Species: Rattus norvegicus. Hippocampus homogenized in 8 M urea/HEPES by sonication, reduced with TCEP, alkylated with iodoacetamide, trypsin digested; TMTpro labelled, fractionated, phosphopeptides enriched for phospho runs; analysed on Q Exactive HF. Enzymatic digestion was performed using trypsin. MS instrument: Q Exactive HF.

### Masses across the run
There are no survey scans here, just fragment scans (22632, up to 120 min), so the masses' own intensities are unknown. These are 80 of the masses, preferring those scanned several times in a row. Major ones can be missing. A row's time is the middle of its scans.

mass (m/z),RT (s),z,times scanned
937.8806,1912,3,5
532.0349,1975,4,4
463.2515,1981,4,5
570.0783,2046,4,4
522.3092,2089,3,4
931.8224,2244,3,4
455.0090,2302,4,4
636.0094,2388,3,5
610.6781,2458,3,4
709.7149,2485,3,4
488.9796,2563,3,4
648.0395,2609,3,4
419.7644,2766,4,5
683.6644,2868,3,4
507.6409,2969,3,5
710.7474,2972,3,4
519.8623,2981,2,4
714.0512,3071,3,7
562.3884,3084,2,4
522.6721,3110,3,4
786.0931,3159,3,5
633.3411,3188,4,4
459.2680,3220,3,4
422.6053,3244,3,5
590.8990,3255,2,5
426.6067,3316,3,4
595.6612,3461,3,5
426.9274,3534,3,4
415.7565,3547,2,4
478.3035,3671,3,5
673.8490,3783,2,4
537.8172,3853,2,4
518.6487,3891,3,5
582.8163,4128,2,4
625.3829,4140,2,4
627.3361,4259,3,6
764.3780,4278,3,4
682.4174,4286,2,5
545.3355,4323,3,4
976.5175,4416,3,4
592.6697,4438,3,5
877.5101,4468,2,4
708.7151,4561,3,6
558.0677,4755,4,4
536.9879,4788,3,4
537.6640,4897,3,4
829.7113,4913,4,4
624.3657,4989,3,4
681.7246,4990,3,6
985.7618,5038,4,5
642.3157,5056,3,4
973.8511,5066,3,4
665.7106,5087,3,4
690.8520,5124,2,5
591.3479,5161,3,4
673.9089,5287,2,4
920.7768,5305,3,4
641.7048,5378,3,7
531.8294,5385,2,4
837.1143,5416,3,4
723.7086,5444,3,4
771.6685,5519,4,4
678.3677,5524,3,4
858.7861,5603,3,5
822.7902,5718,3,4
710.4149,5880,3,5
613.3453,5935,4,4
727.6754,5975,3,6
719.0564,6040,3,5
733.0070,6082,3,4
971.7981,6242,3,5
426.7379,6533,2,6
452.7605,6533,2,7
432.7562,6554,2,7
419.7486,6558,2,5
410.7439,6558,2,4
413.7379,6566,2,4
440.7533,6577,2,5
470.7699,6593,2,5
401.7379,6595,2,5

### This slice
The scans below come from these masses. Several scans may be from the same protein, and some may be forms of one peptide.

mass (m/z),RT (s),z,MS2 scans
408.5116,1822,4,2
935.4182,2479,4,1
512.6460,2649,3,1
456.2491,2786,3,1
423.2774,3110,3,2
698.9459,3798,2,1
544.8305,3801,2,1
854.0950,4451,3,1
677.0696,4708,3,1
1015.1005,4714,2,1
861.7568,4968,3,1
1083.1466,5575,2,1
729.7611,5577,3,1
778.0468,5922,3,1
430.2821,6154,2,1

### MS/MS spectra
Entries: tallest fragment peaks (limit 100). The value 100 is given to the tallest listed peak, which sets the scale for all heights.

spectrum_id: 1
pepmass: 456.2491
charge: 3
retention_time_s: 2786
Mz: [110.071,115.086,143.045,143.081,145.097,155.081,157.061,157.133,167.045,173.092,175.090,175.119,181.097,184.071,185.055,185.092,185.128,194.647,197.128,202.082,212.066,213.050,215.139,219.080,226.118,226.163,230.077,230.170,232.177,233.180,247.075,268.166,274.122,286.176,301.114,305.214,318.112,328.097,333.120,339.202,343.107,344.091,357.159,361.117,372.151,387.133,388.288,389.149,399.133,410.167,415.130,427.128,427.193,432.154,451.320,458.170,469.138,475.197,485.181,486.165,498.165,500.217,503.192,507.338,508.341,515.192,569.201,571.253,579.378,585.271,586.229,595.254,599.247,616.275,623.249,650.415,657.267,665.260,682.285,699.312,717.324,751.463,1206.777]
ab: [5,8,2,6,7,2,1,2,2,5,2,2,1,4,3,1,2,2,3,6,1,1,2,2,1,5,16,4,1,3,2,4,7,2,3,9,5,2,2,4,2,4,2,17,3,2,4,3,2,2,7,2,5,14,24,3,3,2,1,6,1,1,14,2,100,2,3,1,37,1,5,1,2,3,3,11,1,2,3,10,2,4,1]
Sequence: NDMAALTAAGK[TMTpro]
Match confidence: very high
Peak annotations: [(115.086, "int AA-28"), (143.081, "int AA"), (145.097, "int TA-28"), (155.081, "int TA-18"), (157.133, "int AL-28"), (173.092, "int TA"), (185.128, "int AL"), (197.128, "int LT-18"), (202.082, "a2"), (212.066, "b2-18"), (213.050, "b2-17"), (215.139, "int LT"), (219.080, "int DM-28"), (226.163, "y1^2"), (230.077, "b2"), (247.075, "int DM"), (268.166, "int ALT-18"), (274.122, "int MAA"), (286.176, "int ALT"), (305.214, "whole tag"), (318.112, "int DMA"), (333.120, "a3"), (343.107, "b3-18"), (344.091, "b3-17"), (361.117, "b3"), (389.149, "int DMAA"), (415.130, "b4-17"), (432.154, "b4"), (451.320, "y1"), (475.197, "a5"), (485.181, "b5-18"), (486.165, "b5-17"), (503.192, "b5"), (508.341, "y2"), (579.378, "y3"), (599.247, "b6-17"), (616.275, "b6"), (650.415, "y4"), (699.312, "b7-18"), (717.324, "b7"), (751.463, "y5")]

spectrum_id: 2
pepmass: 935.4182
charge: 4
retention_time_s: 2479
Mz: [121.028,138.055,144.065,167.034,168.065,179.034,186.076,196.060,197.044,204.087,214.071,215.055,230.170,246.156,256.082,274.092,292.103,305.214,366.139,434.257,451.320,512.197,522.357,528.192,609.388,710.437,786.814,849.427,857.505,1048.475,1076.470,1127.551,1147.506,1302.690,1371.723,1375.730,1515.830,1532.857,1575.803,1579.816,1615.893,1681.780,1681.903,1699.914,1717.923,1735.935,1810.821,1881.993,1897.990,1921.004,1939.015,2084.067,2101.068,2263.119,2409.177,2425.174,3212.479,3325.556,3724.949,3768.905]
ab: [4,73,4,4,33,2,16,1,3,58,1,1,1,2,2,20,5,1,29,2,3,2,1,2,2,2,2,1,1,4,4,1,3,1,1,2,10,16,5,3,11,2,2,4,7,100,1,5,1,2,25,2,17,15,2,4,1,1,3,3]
Sequence: [TMTpro]-EQNFTSAK[TMTpro] plus an N-glycan near 2206 Da; its composition is open
Match confidence: high
Peak annotations: [(138.055, "HexNAc fragment oxonium"), (144.065, "HexNAc fragment oxonium"), (168.065, "HexNAc-2H2O oxonium"), (186.076, "HexNAc-H2O oxonium"), (204.087, "HexNAc oxonium"), (274.092, "NeuAc-H2O oxonium"), (292.103, "NeuAc oxonium"), (305.214, "whole tag"), (366.139, "HexHexNAc oxonium"), (434.257, "b1"), (451.320, "y1"), (512.197, "HexHexNAcFuc oxonium"), (522.357, "y2"), (528.192, "Hex2HexNAc oxonium"), (609.388, "y3"), (710.437, "y4"), (857.505, "y5"), (1532.857, "Y0"), (1735.935, "Y1"), (1881.993, "Y1+Fuc"), (1939.015, "Y2"), (2101.068, "Y3"), (2263.119, "Y4"), (2425.174, "Y5")]

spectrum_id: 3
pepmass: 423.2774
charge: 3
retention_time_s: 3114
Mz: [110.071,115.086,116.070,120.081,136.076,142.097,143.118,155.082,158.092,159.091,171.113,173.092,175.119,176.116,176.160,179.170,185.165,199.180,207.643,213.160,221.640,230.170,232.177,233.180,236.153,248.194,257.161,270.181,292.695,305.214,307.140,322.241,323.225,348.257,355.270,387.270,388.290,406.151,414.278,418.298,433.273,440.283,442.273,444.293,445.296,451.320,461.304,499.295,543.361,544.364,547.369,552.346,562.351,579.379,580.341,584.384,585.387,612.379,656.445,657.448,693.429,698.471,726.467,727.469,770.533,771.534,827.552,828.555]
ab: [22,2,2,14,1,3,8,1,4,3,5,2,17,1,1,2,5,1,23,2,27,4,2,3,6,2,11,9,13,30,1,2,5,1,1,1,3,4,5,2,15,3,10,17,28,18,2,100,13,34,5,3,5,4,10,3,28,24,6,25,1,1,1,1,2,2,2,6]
Sequence: [TMTpro]-HGLLVGIVR
Match confidence: very high
Peak annotations: [(110.071, "imm. H"), (143.118, "int GL-28"), (158.092, "y1-17"), (171.113, "int GL"), (175.119, "y1"), (185.165, "int LV-28"), (213.160, "int LV"), (221.640, "b1^2"), (257.161, "y2-17"), (270.181, "int LVG"), (305.214, "whole tag"), (387.270, "y3"), (414.278, "a1"), (442.273, "b1"), (444.293, "y4"), (499.295, "b2"), (543.361, "y5"), (584.384, "a3"), (612.379, "b3"), (656.445, "y6")]

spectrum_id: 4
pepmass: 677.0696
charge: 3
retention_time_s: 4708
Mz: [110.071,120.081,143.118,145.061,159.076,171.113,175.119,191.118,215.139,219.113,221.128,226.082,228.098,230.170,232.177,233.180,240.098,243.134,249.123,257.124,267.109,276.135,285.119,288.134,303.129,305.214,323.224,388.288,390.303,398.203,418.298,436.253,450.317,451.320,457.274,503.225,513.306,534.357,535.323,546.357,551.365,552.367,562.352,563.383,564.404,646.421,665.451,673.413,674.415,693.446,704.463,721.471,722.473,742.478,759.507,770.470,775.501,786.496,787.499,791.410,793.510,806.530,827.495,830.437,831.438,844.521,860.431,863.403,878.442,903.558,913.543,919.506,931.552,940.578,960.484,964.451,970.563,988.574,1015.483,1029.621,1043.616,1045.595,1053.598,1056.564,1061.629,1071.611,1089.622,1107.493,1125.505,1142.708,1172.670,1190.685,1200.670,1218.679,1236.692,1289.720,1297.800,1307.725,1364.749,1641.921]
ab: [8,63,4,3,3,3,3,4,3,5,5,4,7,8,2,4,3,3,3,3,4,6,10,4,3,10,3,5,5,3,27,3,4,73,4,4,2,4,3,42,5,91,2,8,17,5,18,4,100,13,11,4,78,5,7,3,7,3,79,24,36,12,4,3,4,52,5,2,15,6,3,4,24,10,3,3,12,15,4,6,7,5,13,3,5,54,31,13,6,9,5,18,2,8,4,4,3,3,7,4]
Sequence: [TMTpro]-IQQLGSGTFAGLTK[TMTpro]
Match confidence: very high
Peak annotations: [(120.081, "imm. F"), (143.118, "int LG-28"), (145.061, "int GS"), (159.076, "int GT"), (171.113, "int LG"), (191.118, "int FA-28"), (215.139, "int LT"), (219.113, "int FA"), (221.128, "int TF-28"), (249.123, "int TF"), (257.124, "int QQ"), (276.135, "int FAG"), (303.129, "int GSGT"), (305.214, "whole tag"), (390.303, "a1"), (418.298, "b1"), (451.320, "y1"), (534.357, "y2-18"), (546.357, "b2"), (552.367, "y2"), (646.421, "a3"), (665.451, "y3"), (674.415, "b3"), (704.463, "y4-18"), (722.473, "y4"), (759.507, "a4"), (770.470, "b4-17"), (775.501, "y5-18"), (787.499, "b4"), (793.510, "y5"), (827.495, "b5-17"), (844.521, "b5"), (903.558, "a6"), (913.543, "b6-18"), (931.552, "b6"), (940.578, "y6"), (970.563, "b7-18"), (988.574, "b7"), (1061.629, "a8"), (1071.611, "b8-18"), (1089.622, "b8"), (1218.679, "b9-18"), (1236.692, "b9"), (1289.720, "b10-18"), (1307.725, "b10"), (1364.749, "b11")]

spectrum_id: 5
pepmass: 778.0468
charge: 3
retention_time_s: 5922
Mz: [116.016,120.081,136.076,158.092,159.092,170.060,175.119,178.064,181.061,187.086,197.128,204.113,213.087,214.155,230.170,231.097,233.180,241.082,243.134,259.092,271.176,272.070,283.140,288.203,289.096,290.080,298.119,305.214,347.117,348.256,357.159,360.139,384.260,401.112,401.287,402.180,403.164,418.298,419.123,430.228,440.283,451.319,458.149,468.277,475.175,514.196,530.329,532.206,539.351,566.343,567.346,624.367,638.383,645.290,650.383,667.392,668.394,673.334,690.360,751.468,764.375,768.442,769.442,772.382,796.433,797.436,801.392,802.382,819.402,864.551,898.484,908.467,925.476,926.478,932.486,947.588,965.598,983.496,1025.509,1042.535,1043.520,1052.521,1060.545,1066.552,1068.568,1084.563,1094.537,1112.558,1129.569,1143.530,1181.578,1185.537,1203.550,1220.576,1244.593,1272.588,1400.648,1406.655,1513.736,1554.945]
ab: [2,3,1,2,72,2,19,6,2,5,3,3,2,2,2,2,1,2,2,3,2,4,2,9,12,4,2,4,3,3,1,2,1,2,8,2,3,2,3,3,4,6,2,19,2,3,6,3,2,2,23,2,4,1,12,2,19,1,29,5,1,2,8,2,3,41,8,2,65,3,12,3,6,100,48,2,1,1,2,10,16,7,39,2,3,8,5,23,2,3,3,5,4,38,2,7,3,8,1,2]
Sequence: [TMTpro]-YVTEEWC[Carbamidomethyl]QIEC[Carbamidomethyl]ELLR
Match confidence: very high
Peak annotations: [(136.076, "imm. Y"), (158.092, "y1-17"), (159.092, "imm. W"), (175.119, "y1"), (213.087, "int TE-18"), (231.097, "int TE"), (241.082, "int EE-18"), (243.134, "int IE"), (259.092, "int EE"), (271.176, "y2-17"), (272.070, "int EC[Carbamidomethyl]-18"), (288.203, "y2"), (289.096, "int C[Carbamidomethyl]Q"), (290.080, "int EC[Carbamidomethyl]"), (305.214, "whole tag"), (347.117, "int WC[Carbamidomethyl]"), (360.139, "int TEE"), (384.260, "y3-17"), (401.112, "int EC[Carbamidomethyl]E-18"), (401.287, "y3"), (402.180, "int C[Carbamidomethyl]QI"), (403.164, "int IEC[Carbamidomethyl]"), (419.123, "int EC[Carbamidomethyl]E"), (440.283, "a1"), (468.277, "b1"), (475.175, "int WC[Carbamidomethyl]Q"), (530.329, "y4"), (532.206, "int IEC[Carbamidomethyl]E"), (539.351, "a2"), (567.346, "b2"), (650.383, "b3-18"), (668.394, "b3"), (673.334, "y5-17"), (690.360, "y5"), (769.442, "a4"), (797.436, "b4"), (801.392, "y6-18"), (802.382, "y6-17"), (819.402, "y6"), (898.484, "a5"), (908.467, "b5-18"), (926.478, "b5"), (932.486, "y7"), (1042.535, "y8-18"), (1043.520, "y8-17"), (1060.545, "y8"), (1084.563, "a6"), (1094.537, "b6-18"), (1112.558, "b6"), (1203.550, "y9-17"), (1220.576, "y9"), (1244.593, "a7"), (1272.588, "b7"), (1400.648, "b8"), (1406.655, "y10"), (1513.736, "b9")]

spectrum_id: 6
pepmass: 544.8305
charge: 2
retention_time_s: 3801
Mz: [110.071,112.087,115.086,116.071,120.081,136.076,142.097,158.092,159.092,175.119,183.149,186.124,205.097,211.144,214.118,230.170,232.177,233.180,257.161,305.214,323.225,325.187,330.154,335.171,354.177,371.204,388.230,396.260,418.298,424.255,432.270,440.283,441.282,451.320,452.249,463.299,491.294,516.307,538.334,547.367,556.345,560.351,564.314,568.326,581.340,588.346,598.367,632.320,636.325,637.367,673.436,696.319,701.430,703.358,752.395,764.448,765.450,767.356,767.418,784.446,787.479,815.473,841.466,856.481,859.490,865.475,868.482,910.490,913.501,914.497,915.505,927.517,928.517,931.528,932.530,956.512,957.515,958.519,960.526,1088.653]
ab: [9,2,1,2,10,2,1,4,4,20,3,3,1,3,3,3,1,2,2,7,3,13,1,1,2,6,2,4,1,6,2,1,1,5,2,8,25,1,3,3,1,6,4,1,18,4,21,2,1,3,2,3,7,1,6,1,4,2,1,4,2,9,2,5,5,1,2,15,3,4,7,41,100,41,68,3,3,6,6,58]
Sequence: [TMTpro]-WPLAAAR
Match confidence: moderate
Peak annotations: [(112.087, "imm. R-17"), (158.092, "y1-17"), (159.092, "imm. W"), (175.119, "y1"), (305.214, "whole tag"), (371.204, "y4-17"), (388.230, "y4"), (463.299, "a1"), (491.294, "b1"), (560.351, "a2"), (581.340, "y6-17"), (588.346, "b2"), (598.367, "y6"), (673.436, "a3"), (701.430, "b3"), (1088.653, "parent")]

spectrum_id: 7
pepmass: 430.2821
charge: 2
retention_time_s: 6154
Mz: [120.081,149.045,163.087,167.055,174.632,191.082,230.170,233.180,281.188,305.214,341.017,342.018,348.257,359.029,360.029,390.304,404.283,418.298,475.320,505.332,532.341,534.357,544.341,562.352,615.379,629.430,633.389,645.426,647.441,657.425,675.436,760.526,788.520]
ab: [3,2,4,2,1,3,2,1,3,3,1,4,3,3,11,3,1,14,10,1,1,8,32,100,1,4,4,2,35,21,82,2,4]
Sequence: not identified

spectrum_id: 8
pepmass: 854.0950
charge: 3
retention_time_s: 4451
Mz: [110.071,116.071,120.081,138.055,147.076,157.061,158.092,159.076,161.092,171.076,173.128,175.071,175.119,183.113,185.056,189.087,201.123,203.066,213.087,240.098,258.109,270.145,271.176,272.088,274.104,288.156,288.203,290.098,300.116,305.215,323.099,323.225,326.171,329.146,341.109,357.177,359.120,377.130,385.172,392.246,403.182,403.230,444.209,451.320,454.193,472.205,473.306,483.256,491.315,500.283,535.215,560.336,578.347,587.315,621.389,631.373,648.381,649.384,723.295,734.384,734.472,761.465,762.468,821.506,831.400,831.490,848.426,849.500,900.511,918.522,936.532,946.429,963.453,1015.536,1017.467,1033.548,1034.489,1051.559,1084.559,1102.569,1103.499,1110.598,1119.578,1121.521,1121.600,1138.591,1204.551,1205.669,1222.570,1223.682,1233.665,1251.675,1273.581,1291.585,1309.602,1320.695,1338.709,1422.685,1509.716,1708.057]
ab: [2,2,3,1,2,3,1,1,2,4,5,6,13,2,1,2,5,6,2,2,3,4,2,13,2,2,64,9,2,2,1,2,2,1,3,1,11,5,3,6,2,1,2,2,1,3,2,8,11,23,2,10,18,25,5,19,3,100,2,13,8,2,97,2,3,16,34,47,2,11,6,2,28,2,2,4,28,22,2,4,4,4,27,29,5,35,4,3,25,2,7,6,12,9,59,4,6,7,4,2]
Sequence: [TMTpro]-SVSAISSDSISTSADNFSPDLR
Match confidence: very high
Peak annotations: [(120.081, "imm. F"), (147.076, "int SS-28"), (157.061, "int SS-18"), (158.092, "y1-17"), (159.076, "int SA"), (161.092, "int ST-28"), (171.076, "int ST-18"), (173.128, "int IS-28"), (175.071, "int SS"), (175.119, "y1"), (183.113, "int IS-18"), (185.056, "int SD-18"), (189.087, "int ST"), (201.123, "int IS"), (203.066, "int SD"), (213.087, "int PD"), (270.145, "int ISS-18"), (271.176, "y2-17"), (272.088, "int SSD-18"), (274.104, "int SAD"), (288.156, "int ISS"), (288.203, "y2"), (290.098, "int SSD"), (305.215, "whole tag"), (326.171, "int PDL"), (377.130, "int SSDS"), (392.246, "b1"), (403.182, "int ISSD"), (403.230, "y3"), (473.306, "b2-18"), (483.256, "y4-17"), (491.315, "b2"), (500.283, "y4"), (560.336, "b3-18"), (578.347, "b3"), (587.315, "y5"), (621.389, "a4"), (631.373, "b4-18"), (649.384, "b4"), (734.384, "y6"), (734.472, "a5"), (762.468, "b5"), (821.506, "a6"), (831.400, "y7-17"), (831.490, "b6-18"), (848.426, "y7"), (849.500, "b6"), (918.522, "b7-18"), (936.532, "b7"), (946.429, "y8-17"), (963.453, "y8"), (1017.467, "y9-17"), (1033.548, "b8-18"), (1034.489, "y9"), (1051.559, "b8"), (1110.598, "a9"), (1121.521, "y10"), (1138.591, "b9"), (1204.551, "y11-18"), (1222.570, "y11"), (1223.682, "a10"), (1233.665, "b10-18"), (1251.675, "b10"), (1291.585, "y12-18"), (1309.602, "y12"), (1320.695, "b11-18"), (1338.709, "b11"), (1422.685, "y13"), (1509.716, "y14")]

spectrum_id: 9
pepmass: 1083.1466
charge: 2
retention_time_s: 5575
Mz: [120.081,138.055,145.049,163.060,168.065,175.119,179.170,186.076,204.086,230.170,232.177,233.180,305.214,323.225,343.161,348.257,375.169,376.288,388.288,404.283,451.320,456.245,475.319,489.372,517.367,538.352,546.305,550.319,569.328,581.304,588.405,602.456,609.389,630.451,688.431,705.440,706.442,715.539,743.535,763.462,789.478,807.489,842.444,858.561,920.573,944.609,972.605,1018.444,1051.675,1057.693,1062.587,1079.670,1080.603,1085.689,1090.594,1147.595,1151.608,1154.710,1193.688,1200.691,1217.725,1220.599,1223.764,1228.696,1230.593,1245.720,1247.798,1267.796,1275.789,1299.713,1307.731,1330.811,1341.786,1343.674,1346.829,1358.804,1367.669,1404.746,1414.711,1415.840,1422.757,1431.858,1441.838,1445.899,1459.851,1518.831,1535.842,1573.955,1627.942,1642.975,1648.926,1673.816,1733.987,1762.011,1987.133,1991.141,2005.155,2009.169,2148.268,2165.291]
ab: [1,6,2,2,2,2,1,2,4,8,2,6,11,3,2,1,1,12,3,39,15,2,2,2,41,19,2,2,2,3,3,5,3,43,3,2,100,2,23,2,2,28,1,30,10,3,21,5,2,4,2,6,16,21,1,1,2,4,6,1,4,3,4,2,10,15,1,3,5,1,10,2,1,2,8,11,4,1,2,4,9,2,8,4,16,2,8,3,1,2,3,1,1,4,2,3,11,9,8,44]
Sequence: [TMTpro]-VLIIDNLC[Carbamidomethyl]LTPASK[TMTpro]
Match confidence: very high
Peak annotations: [(305.214, "whole tag"), (343.161, "int IDN"), (375.169, "int C[Carbamidomethyl]LT"), (376.288, "a1"), (404.283, "b1"), (451.320, "y1"), (456.245, "int IIDN"), (489.372, "a2"), (517.367, "b2"), (538.352, "y2"), (602.456, "a3"), (609.389, "y3"), (630.451, "b3"), (688.431, "y4-18"), (706.442, "y4"), (715.539, "a4"), (743.535, "b4"), (789.478, "y5-18"), (807.489, "y5"), (858.561, "b5"), (920.573, "y6"), (944.609, "a6"), (972.605, "b6"), (1057.693, "a7"), (1062.587, "y7-18"), (1080.603, "y7"), (1085.689, "b7"), (1193.688, "y8"), (1217.725, "a8"), (1228.696, "b8-17"), (1245.720, "b8"), (1307.731, "y9"), (1330.811, "a9"), (1341.786, "b9-17"), (1358.804, "b9"), (1404.746, "y10-18"), (1422.757, "y10"), (1431.858, "a10"), (1441.838, "b10-18"), (1459.851, "b10"), (1535.842, "y11"), (1627.942, "b12"), (1648.926, "y12"), (1762.011, "y13"), (2165.291, "parent")]

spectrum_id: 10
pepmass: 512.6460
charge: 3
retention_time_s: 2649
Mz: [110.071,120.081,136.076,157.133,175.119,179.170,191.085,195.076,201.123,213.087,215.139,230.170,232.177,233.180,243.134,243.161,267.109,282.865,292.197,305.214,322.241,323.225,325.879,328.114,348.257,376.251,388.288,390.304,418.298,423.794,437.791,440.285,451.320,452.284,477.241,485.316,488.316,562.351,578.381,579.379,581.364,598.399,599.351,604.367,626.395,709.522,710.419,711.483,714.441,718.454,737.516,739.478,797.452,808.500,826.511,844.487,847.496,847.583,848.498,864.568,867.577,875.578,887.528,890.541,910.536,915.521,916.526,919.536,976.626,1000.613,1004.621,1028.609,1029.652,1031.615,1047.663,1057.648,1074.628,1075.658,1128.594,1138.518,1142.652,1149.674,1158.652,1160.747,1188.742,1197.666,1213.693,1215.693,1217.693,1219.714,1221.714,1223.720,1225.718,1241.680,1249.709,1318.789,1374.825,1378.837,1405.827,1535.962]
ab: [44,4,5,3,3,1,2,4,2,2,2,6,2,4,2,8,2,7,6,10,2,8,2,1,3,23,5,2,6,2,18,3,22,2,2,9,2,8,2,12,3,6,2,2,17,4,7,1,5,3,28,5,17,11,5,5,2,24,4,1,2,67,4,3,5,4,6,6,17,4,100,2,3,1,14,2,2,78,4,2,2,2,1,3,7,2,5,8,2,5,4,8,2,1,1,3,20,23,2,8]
Sequence: [TMTpro]-AHILSMQK[TMTpro]
Match confidence: very high
Peak annotations: [(110.071, "imm. H"), (305.214, "whole tag"), (348.257, "a1"), (376.251, "b1"), (451.320, "y1"), (485.316, "a2"), (562.351, "y2-17"), (579.379, "y2"), (598.399, "a3"), (626.395, "b3"), (710.419, "y3"), (711.483, "a4"), (739.478, "b4"), (797.452, "y4"), (808.500, "b5-18"), (826.511, "b5"), (910.536, "y5")]

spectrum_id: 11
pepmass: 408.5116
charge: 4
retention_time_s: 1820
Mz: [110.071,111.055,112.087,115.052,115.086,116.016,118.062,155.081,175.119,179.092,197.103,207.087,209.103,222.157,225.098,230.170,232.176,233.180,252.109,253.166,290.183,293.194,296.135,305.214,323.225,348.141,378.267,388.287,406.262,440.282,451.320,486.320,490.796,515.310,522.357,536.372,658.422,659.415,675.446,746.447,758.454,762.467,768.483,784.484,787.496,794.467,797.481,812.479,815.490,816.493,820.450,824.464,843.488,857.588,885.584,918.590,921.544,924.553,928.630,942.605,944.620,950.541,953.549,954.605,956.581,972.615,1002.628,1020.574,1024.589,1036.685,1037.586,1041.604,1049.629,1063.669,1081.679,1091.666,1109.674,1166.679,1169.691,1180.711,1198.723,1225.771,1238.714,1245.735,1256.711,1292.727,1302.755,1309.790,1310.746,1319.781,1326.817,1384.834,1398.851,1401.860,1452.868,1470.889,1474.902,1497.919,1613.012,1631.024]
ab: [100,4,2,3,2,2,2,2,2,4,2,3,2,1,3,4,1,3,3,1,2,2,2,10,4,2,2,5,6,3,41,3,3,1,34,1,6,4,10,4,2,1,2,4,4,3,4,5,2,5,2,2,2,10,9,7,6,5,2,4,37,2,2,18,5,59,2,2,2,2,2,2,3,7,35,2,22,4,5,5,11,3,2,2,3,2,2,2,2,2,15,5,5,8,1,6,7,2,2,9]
Sequence: [TMTpro]-TLRPLSHAK[TMTpro]
Match confidence: very high
Peak annotations: [(110.071, "imm. H"), (112.087, "imm. R-17"), (197.103, "int SH-28"), (207.087, "int SH-18"), (209.103, "int HA"), (225.098, "int SH"), (253.166, "y2-17^2"), (296.135, "int SHA"), (305.214, "whole tag"), (378.267, "a1"), (406.262, "b1"), (451.320, "y1"), (522.357, "y2"), (658.422, "b3-17"), (659.415, "y3"), (675.446, "b3"), (746.447, "y4"), (857.588, "a5"), (885.584, "b5"), (944.620, "a6"), (954.605, "b6-18"), (956.581, "y6"), (972.615, "b6"), (1081.679, "a7"), (1091.666, "b7-18"), (1109.674, "b7"), (1180.711, "b8"), (1225.771, "y8"), (1631.024, "parent")]

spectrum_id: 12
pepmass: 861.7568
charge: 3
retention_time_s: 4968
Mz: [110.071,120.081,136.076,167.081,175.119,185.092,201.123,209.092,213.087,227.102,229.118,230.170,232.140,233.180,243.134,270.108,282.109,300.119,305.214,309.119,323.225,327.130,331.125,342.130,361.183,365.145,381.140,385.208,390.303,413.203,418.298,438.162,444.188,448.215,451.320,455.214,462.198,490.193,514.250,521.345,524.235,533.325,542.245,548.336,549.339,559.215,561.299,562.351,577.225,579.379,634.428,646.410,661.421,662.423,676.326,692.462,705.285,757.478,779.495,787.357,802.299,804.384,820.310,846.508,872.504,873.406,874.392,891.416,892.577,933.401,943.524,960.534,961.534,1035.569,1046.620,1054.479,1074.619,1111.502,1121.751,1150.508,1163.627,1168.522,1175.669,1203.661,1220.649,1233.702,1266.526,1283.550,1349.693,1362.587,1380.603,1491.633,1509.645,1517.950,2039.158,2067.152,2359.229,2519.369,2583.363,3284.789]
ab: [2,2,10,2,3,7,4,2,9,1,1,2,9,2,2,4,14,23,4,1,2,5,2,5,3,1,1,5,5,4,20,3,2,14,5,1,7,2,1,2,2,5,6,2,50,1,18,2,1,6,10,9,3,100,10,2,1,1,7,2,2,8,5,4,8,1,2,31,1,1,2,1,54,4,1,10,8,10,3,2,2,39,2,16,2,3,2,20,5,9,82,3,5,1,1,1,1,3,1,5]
Sequence: [TMTpro]-IMIPSDIEPDGGYSQDISEGR
Match confidence: very high
Peak annotations: [(136.076, "imm. Y"), (167.081, "int PS-18"), (175.119, "y1"), (185.092, "int PS"), (201.123, "int IS"), (209.092, "int EP-18"), (213.087, "int PD"), (227.102, "int EP"), (229.118, "int DI"), (232.140, "y2"), (243.134, "int IE"), (270.108, "int PDG"), (282.109, "int PSD-18"), (300.119, "int PSD"), (305.214, "whole tag"), (327.130, "int PDGG"), (331.125, "int SQD"), (342.130, "int EPD"), (361.183, "y3"), (365.145, "int GGYS"), (390.303, "a1"), (413.203, "int IPSD"), (418.298, "b1"), (448.215, "y4"), (455.214, "int DIEP"), (490.193, "int PDGGY"), (521.345, "a2"), (542.245, "int PSDIE"), (549.339, "b2"), (561.299, "y5"), (577.225, "int PDGGYS"), (634.428, "a3"), (662.423, "b3"), (676.326, "y6"), (787.357, "y7-17"), (804.384, "y7"), (846.508, "b5"), (873.406, "y8-18"), (874.392, "y8-17"), (891.416, "y8"), (943.524, "b6-18"), (961.534, "b6"), (1046.620, "a7"), (1054.479, "y9"), (1074.619, "b7"), (1111.502, "y10"), (1150.508, "y11-18"), (1168.522, "y11"), (1175.669, "a8"), (1203.661, "b8"), (1266.526, "y12-17"), (1283.550, "y12"), (1362.587, "y13-18"), (1380.603, "y13"), (1491.633, "y14-18"), (1509.645, "y14")]

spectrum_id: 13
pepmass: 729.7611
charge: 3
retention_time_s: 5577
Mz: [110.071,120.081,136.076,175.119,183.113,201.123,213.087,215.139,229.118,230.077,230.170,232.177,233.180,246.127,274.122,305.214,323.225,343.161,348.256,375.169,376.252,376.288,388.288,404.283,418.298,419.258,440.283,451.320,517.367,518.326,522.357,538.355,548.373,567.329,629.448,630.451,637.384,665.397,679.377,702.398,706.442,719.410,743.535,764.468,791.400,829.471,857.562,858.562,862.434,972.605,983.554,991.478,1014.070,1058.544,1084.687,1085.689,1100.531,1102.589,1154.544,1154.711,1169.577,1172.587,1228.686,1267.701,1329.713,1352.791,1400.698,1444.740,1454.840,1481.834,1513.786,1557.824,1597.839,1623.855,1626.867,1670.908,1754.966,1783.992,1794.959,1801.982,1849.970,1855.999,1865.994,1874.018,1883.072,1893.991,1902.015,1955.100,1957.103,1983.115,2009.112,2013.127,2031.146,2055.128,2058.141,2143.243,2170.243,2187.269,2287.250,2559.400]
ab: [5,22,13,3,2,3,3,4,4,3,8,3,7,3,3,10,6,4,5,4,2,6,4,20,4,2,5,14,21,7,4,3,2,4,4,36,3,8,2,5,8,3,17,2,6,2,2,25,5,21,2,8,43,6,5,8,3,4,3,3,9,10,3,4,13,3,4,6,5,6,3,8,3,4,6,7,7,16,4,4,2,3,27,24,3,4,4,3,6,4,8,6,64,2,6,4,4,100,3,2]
Sequence: unknown

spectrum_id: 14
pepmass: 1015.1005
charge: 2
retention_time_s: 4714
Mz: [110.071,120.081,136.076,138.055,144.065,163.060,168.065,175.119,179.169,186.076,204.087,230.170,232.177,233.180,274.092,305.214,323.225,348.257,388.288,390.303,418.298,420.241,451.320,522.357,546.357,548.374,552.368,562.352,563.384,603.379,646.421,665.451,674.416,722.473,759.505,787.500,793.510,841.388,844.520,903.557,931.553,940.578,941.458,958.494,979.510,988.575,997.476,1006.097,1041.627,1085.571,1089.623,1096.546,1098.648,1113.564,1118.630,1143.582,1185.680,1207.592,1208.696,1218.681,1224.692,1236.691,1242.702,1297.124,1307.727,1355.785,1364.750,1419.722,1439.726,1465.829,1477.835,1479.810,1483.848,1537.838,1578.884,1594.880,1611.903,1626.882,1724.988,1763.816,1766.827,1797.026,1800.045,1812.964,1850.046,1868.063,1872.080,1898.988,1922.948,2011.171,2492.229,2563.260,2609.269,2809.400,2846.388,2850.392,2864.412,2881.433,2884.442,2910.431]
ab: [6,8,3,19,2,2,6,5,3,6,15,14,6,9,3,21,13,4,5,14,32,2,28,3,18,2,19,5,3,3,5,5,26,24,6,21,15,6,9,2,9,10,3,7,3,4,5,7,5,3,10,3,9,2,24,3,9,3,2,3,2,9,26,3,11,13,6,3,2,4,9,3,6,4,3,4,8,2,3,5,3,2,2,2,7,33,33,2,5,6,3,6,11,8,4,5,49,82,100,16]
The same neutral mass as scan 4, in a different charge state and at about the same time. Recurring here: scan 4's b10, b11, y1, y2, y3, y4, y5 and y6.
Sequence: [TMTpro]-IQQLGSGTFAGLTK[TMTpro]
Match confidence: very high
Peak annotations: [(120.081, "imm. F"), (305.214, "whole tag"), (390.303, "a1"), (418.298, "b1"), (451.320, "y1"), (546.357, "b2"), (552.368, "y2"), (646.421, "a3"), (665.451, "y3"), (674.416, "b3"), (722.473, "y4"), (759.505, "a4"), (787.500, "b4"), (793.510, "y5"), (844.520, "b5"), (903.557, "a6"), (931.553, "b6"), (940.578, "y6"), (988.575, "b7"), (1006.097, "parent-18^2"), (1041.627, "y7"), (1089.623, "b8"), (1098.648, "y8"), (1185.680, "y9"), (1208.696, "a9"), (1218.681, "b9-18"), (1224.692, "y10-18"), (1236.691, "b9"), (1242.702, "y10"), (1307.727, "b10"), (1355.785, "y11"), (1364.750, "b11"), (1465.829, "y12-18"), (1477.835, "b12"), (1483.848, "y12"), (1578.884, "b13"), (1594.880, "y13-17"), (1611.903, "y13")]

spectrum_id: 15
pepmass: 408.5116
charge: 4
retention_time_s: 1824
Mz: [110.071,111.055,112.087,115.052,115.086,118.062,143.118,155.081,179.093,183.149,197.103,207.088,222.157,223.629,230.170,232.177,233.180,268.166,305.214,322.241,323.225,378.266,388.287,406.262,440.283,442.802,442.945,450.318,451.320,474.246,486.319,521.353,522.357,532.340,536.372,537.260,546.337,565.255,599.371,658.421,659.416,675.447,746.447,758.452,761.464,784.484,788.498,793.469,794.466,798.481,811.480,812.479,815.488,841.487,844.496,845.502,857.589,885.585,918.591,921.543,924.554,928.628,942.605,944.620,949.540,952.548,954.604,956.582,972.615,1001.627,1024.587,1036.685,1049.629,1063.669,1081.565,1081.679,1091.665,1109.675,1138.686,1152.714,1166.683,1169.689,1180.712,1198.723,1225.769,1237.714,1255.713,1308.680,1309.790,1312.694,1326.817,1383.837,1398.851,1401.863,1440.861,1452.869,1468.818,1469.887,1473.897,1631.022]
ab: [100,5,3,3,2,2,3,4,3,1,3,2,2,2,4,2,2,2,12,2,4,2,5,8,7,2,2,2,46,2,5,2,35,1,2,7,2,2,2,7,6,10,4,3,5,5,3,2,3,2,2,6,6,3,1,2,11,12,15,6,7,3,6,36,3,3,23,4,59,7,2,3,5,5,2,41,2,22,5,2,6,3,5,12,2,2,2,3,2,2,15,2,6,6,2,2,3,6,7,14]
The same precursor as scan 11 and at about the same time. The peaks in common include scan 11's b7, b8, y1, y2, y3, y4, y6 and y8.
Sequence: [TMTpro]-TLRPLSHAK[TMTpro]
Match confidence: very high
Peak annotations: [(110.071, "imm. H"), (112.087, "imm. R-17"), (305.214, "whole tag"), (378.266, "a1"), (406.262, "b1"), (451.320, "y1"), (522.357, "y2"), (546.337, "b7-18^2"), (658.421, "b3-17"), (659.416, "y3"), (675.447, "b3"), (746.447, "y4"), (857.589, "a5"), (885.585, "b5"), (944.620, "a6"), (954.604, "b6-18"), (956.582, "y6"), (972.615, "b6"), (1081.679, "a7"), (1091.665, "b7-18"), (1109.675, "b7"), (1152.714, "a8"), (1180.712, "b8"), (1225.769, "y8"), (1631.022, "parent")]

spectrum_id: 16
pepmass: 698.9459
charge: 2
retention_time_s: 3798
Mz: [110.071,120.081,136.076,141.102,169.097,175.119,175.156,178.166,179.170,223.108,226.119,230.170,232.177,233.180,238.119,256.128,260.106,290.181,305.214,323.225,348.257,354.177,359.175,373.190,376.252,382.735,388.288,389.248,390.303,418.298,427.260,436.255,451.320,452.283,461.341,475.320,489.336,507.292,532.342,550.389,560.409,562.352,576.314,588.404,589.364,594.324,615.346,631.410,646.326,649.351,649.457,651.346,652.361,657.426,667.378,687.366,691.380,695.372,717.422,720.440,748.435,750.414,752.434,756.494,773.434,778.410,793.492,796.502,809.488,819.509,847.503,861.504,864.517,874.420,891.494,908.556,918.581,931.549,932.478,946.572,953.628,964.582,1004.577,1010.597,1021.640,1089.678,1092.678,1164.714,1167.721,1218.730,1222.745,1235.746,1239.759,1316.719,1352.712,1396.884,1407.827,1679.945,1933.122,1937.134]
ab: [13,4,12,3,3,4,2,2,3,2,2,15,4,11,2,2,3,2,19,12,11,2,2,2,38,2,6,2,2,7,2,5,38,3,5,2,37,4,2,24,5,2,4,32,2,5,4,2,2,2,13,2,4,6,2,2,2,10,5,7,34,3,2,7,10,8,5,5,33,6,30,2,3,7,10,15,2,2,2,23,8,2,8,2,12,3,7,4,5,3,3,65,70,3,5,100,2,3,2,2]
Sequence: [TMTpro]-ALVC[Carbamidomethyl]VVK[TMTpro]
Match confidence: very high
Peak annotations: [(305.214, "whole tag"), (348.257, "a1"), (359.175, "int VC[Carbamidomethyl]V"), (373.190, "int LVC[Carbamidomethyl]"), (376.252, "b1"), (451.320, "y1"), (461.341, "a2"), (489.336, "b2"), (550.389, "y2"), (560.409, "a3"), (588.404, "b3"), (649.457, "y3"), (720.440, "a4"), (748.435, "b4"), (809.488, "y4"), (819.509, "a5"), (847.503, "b5"), (908.556, "y5"), (918.581, "a6"), (946.572, "b6"), (1021.640, "y6"), (1396.884, "parent")]

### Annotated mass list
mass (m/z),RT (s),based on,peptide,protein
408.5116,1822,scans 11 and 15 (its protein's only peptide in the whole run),[TMTpro]-TLRPLSHAK[TMTpro],Sh2d5 (rests on one peptide)
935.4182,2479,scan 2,"[TMTpro]-EQNFTSAK[TMTpro], glycosylated (about 2206 Da of glycan, composition uncertain)",Cd47 (or a close relative)
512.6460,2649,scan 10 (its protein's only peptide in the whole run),[TMTpro]-AHILSMQK[TMTpro],Inpp5b (rests on one peptide)
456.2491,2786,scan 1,NDMAALTAAGK[TMTpro],Atp5f1c
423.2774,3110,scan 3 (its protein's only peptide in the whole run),[TMTpro]-HGLLVGIVR,Doc2a (rests on one peptide)
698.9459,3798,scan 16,[TMTpro]-ALVC[Carbamidomethyl]VVK[TMTpro],Wdfy3
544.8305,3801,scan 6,[TMTpro]-WPLAAAR (uncertain),"Cd47, if the peptide is right"
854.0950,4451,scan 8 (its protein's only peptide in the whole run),[TMTpro]-SVSAISSDSISTSADNFSPDLR,Mtmr2 (rests on one peptide)
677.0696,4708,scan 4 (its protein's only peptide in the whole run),[TMTpro]-IQQLGSGTFAGLTK[TMTpro],Elfn1 (rests on one peptide)
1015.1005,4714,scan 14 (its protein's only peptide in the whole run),[TMTpro]-IQQLGSGTFAGLTK[TMTpro],Elfn1 (rests on one peptide)
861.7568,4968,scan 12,[TMTpro]-IMIPSDIEPDGGYSQDISEGR,Wdfy3
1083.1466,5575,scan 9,[TMTpro]-VLIIDNLC[Carbamidomethyl]LTPASK[TMTpro],Wdfy3
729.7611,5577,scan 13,no label,-
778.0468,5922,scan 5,[TMTpro]-YVTEEWC[Carbamidomethyl]QIEC[Carbamidomethyl]ELLR,Wdfy3
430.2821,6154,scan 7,no label,-

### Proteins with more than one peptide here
- Scans 5, 9, 12 and 16: 4 peptides of WD repeat and FYVE domain-containing protein 3 (Wdfy3, A0A8I6A7K7). These scans cover residues 1433-1439, 1968-1981, 2173-2193 and 2339-2353 of its 3525 residues.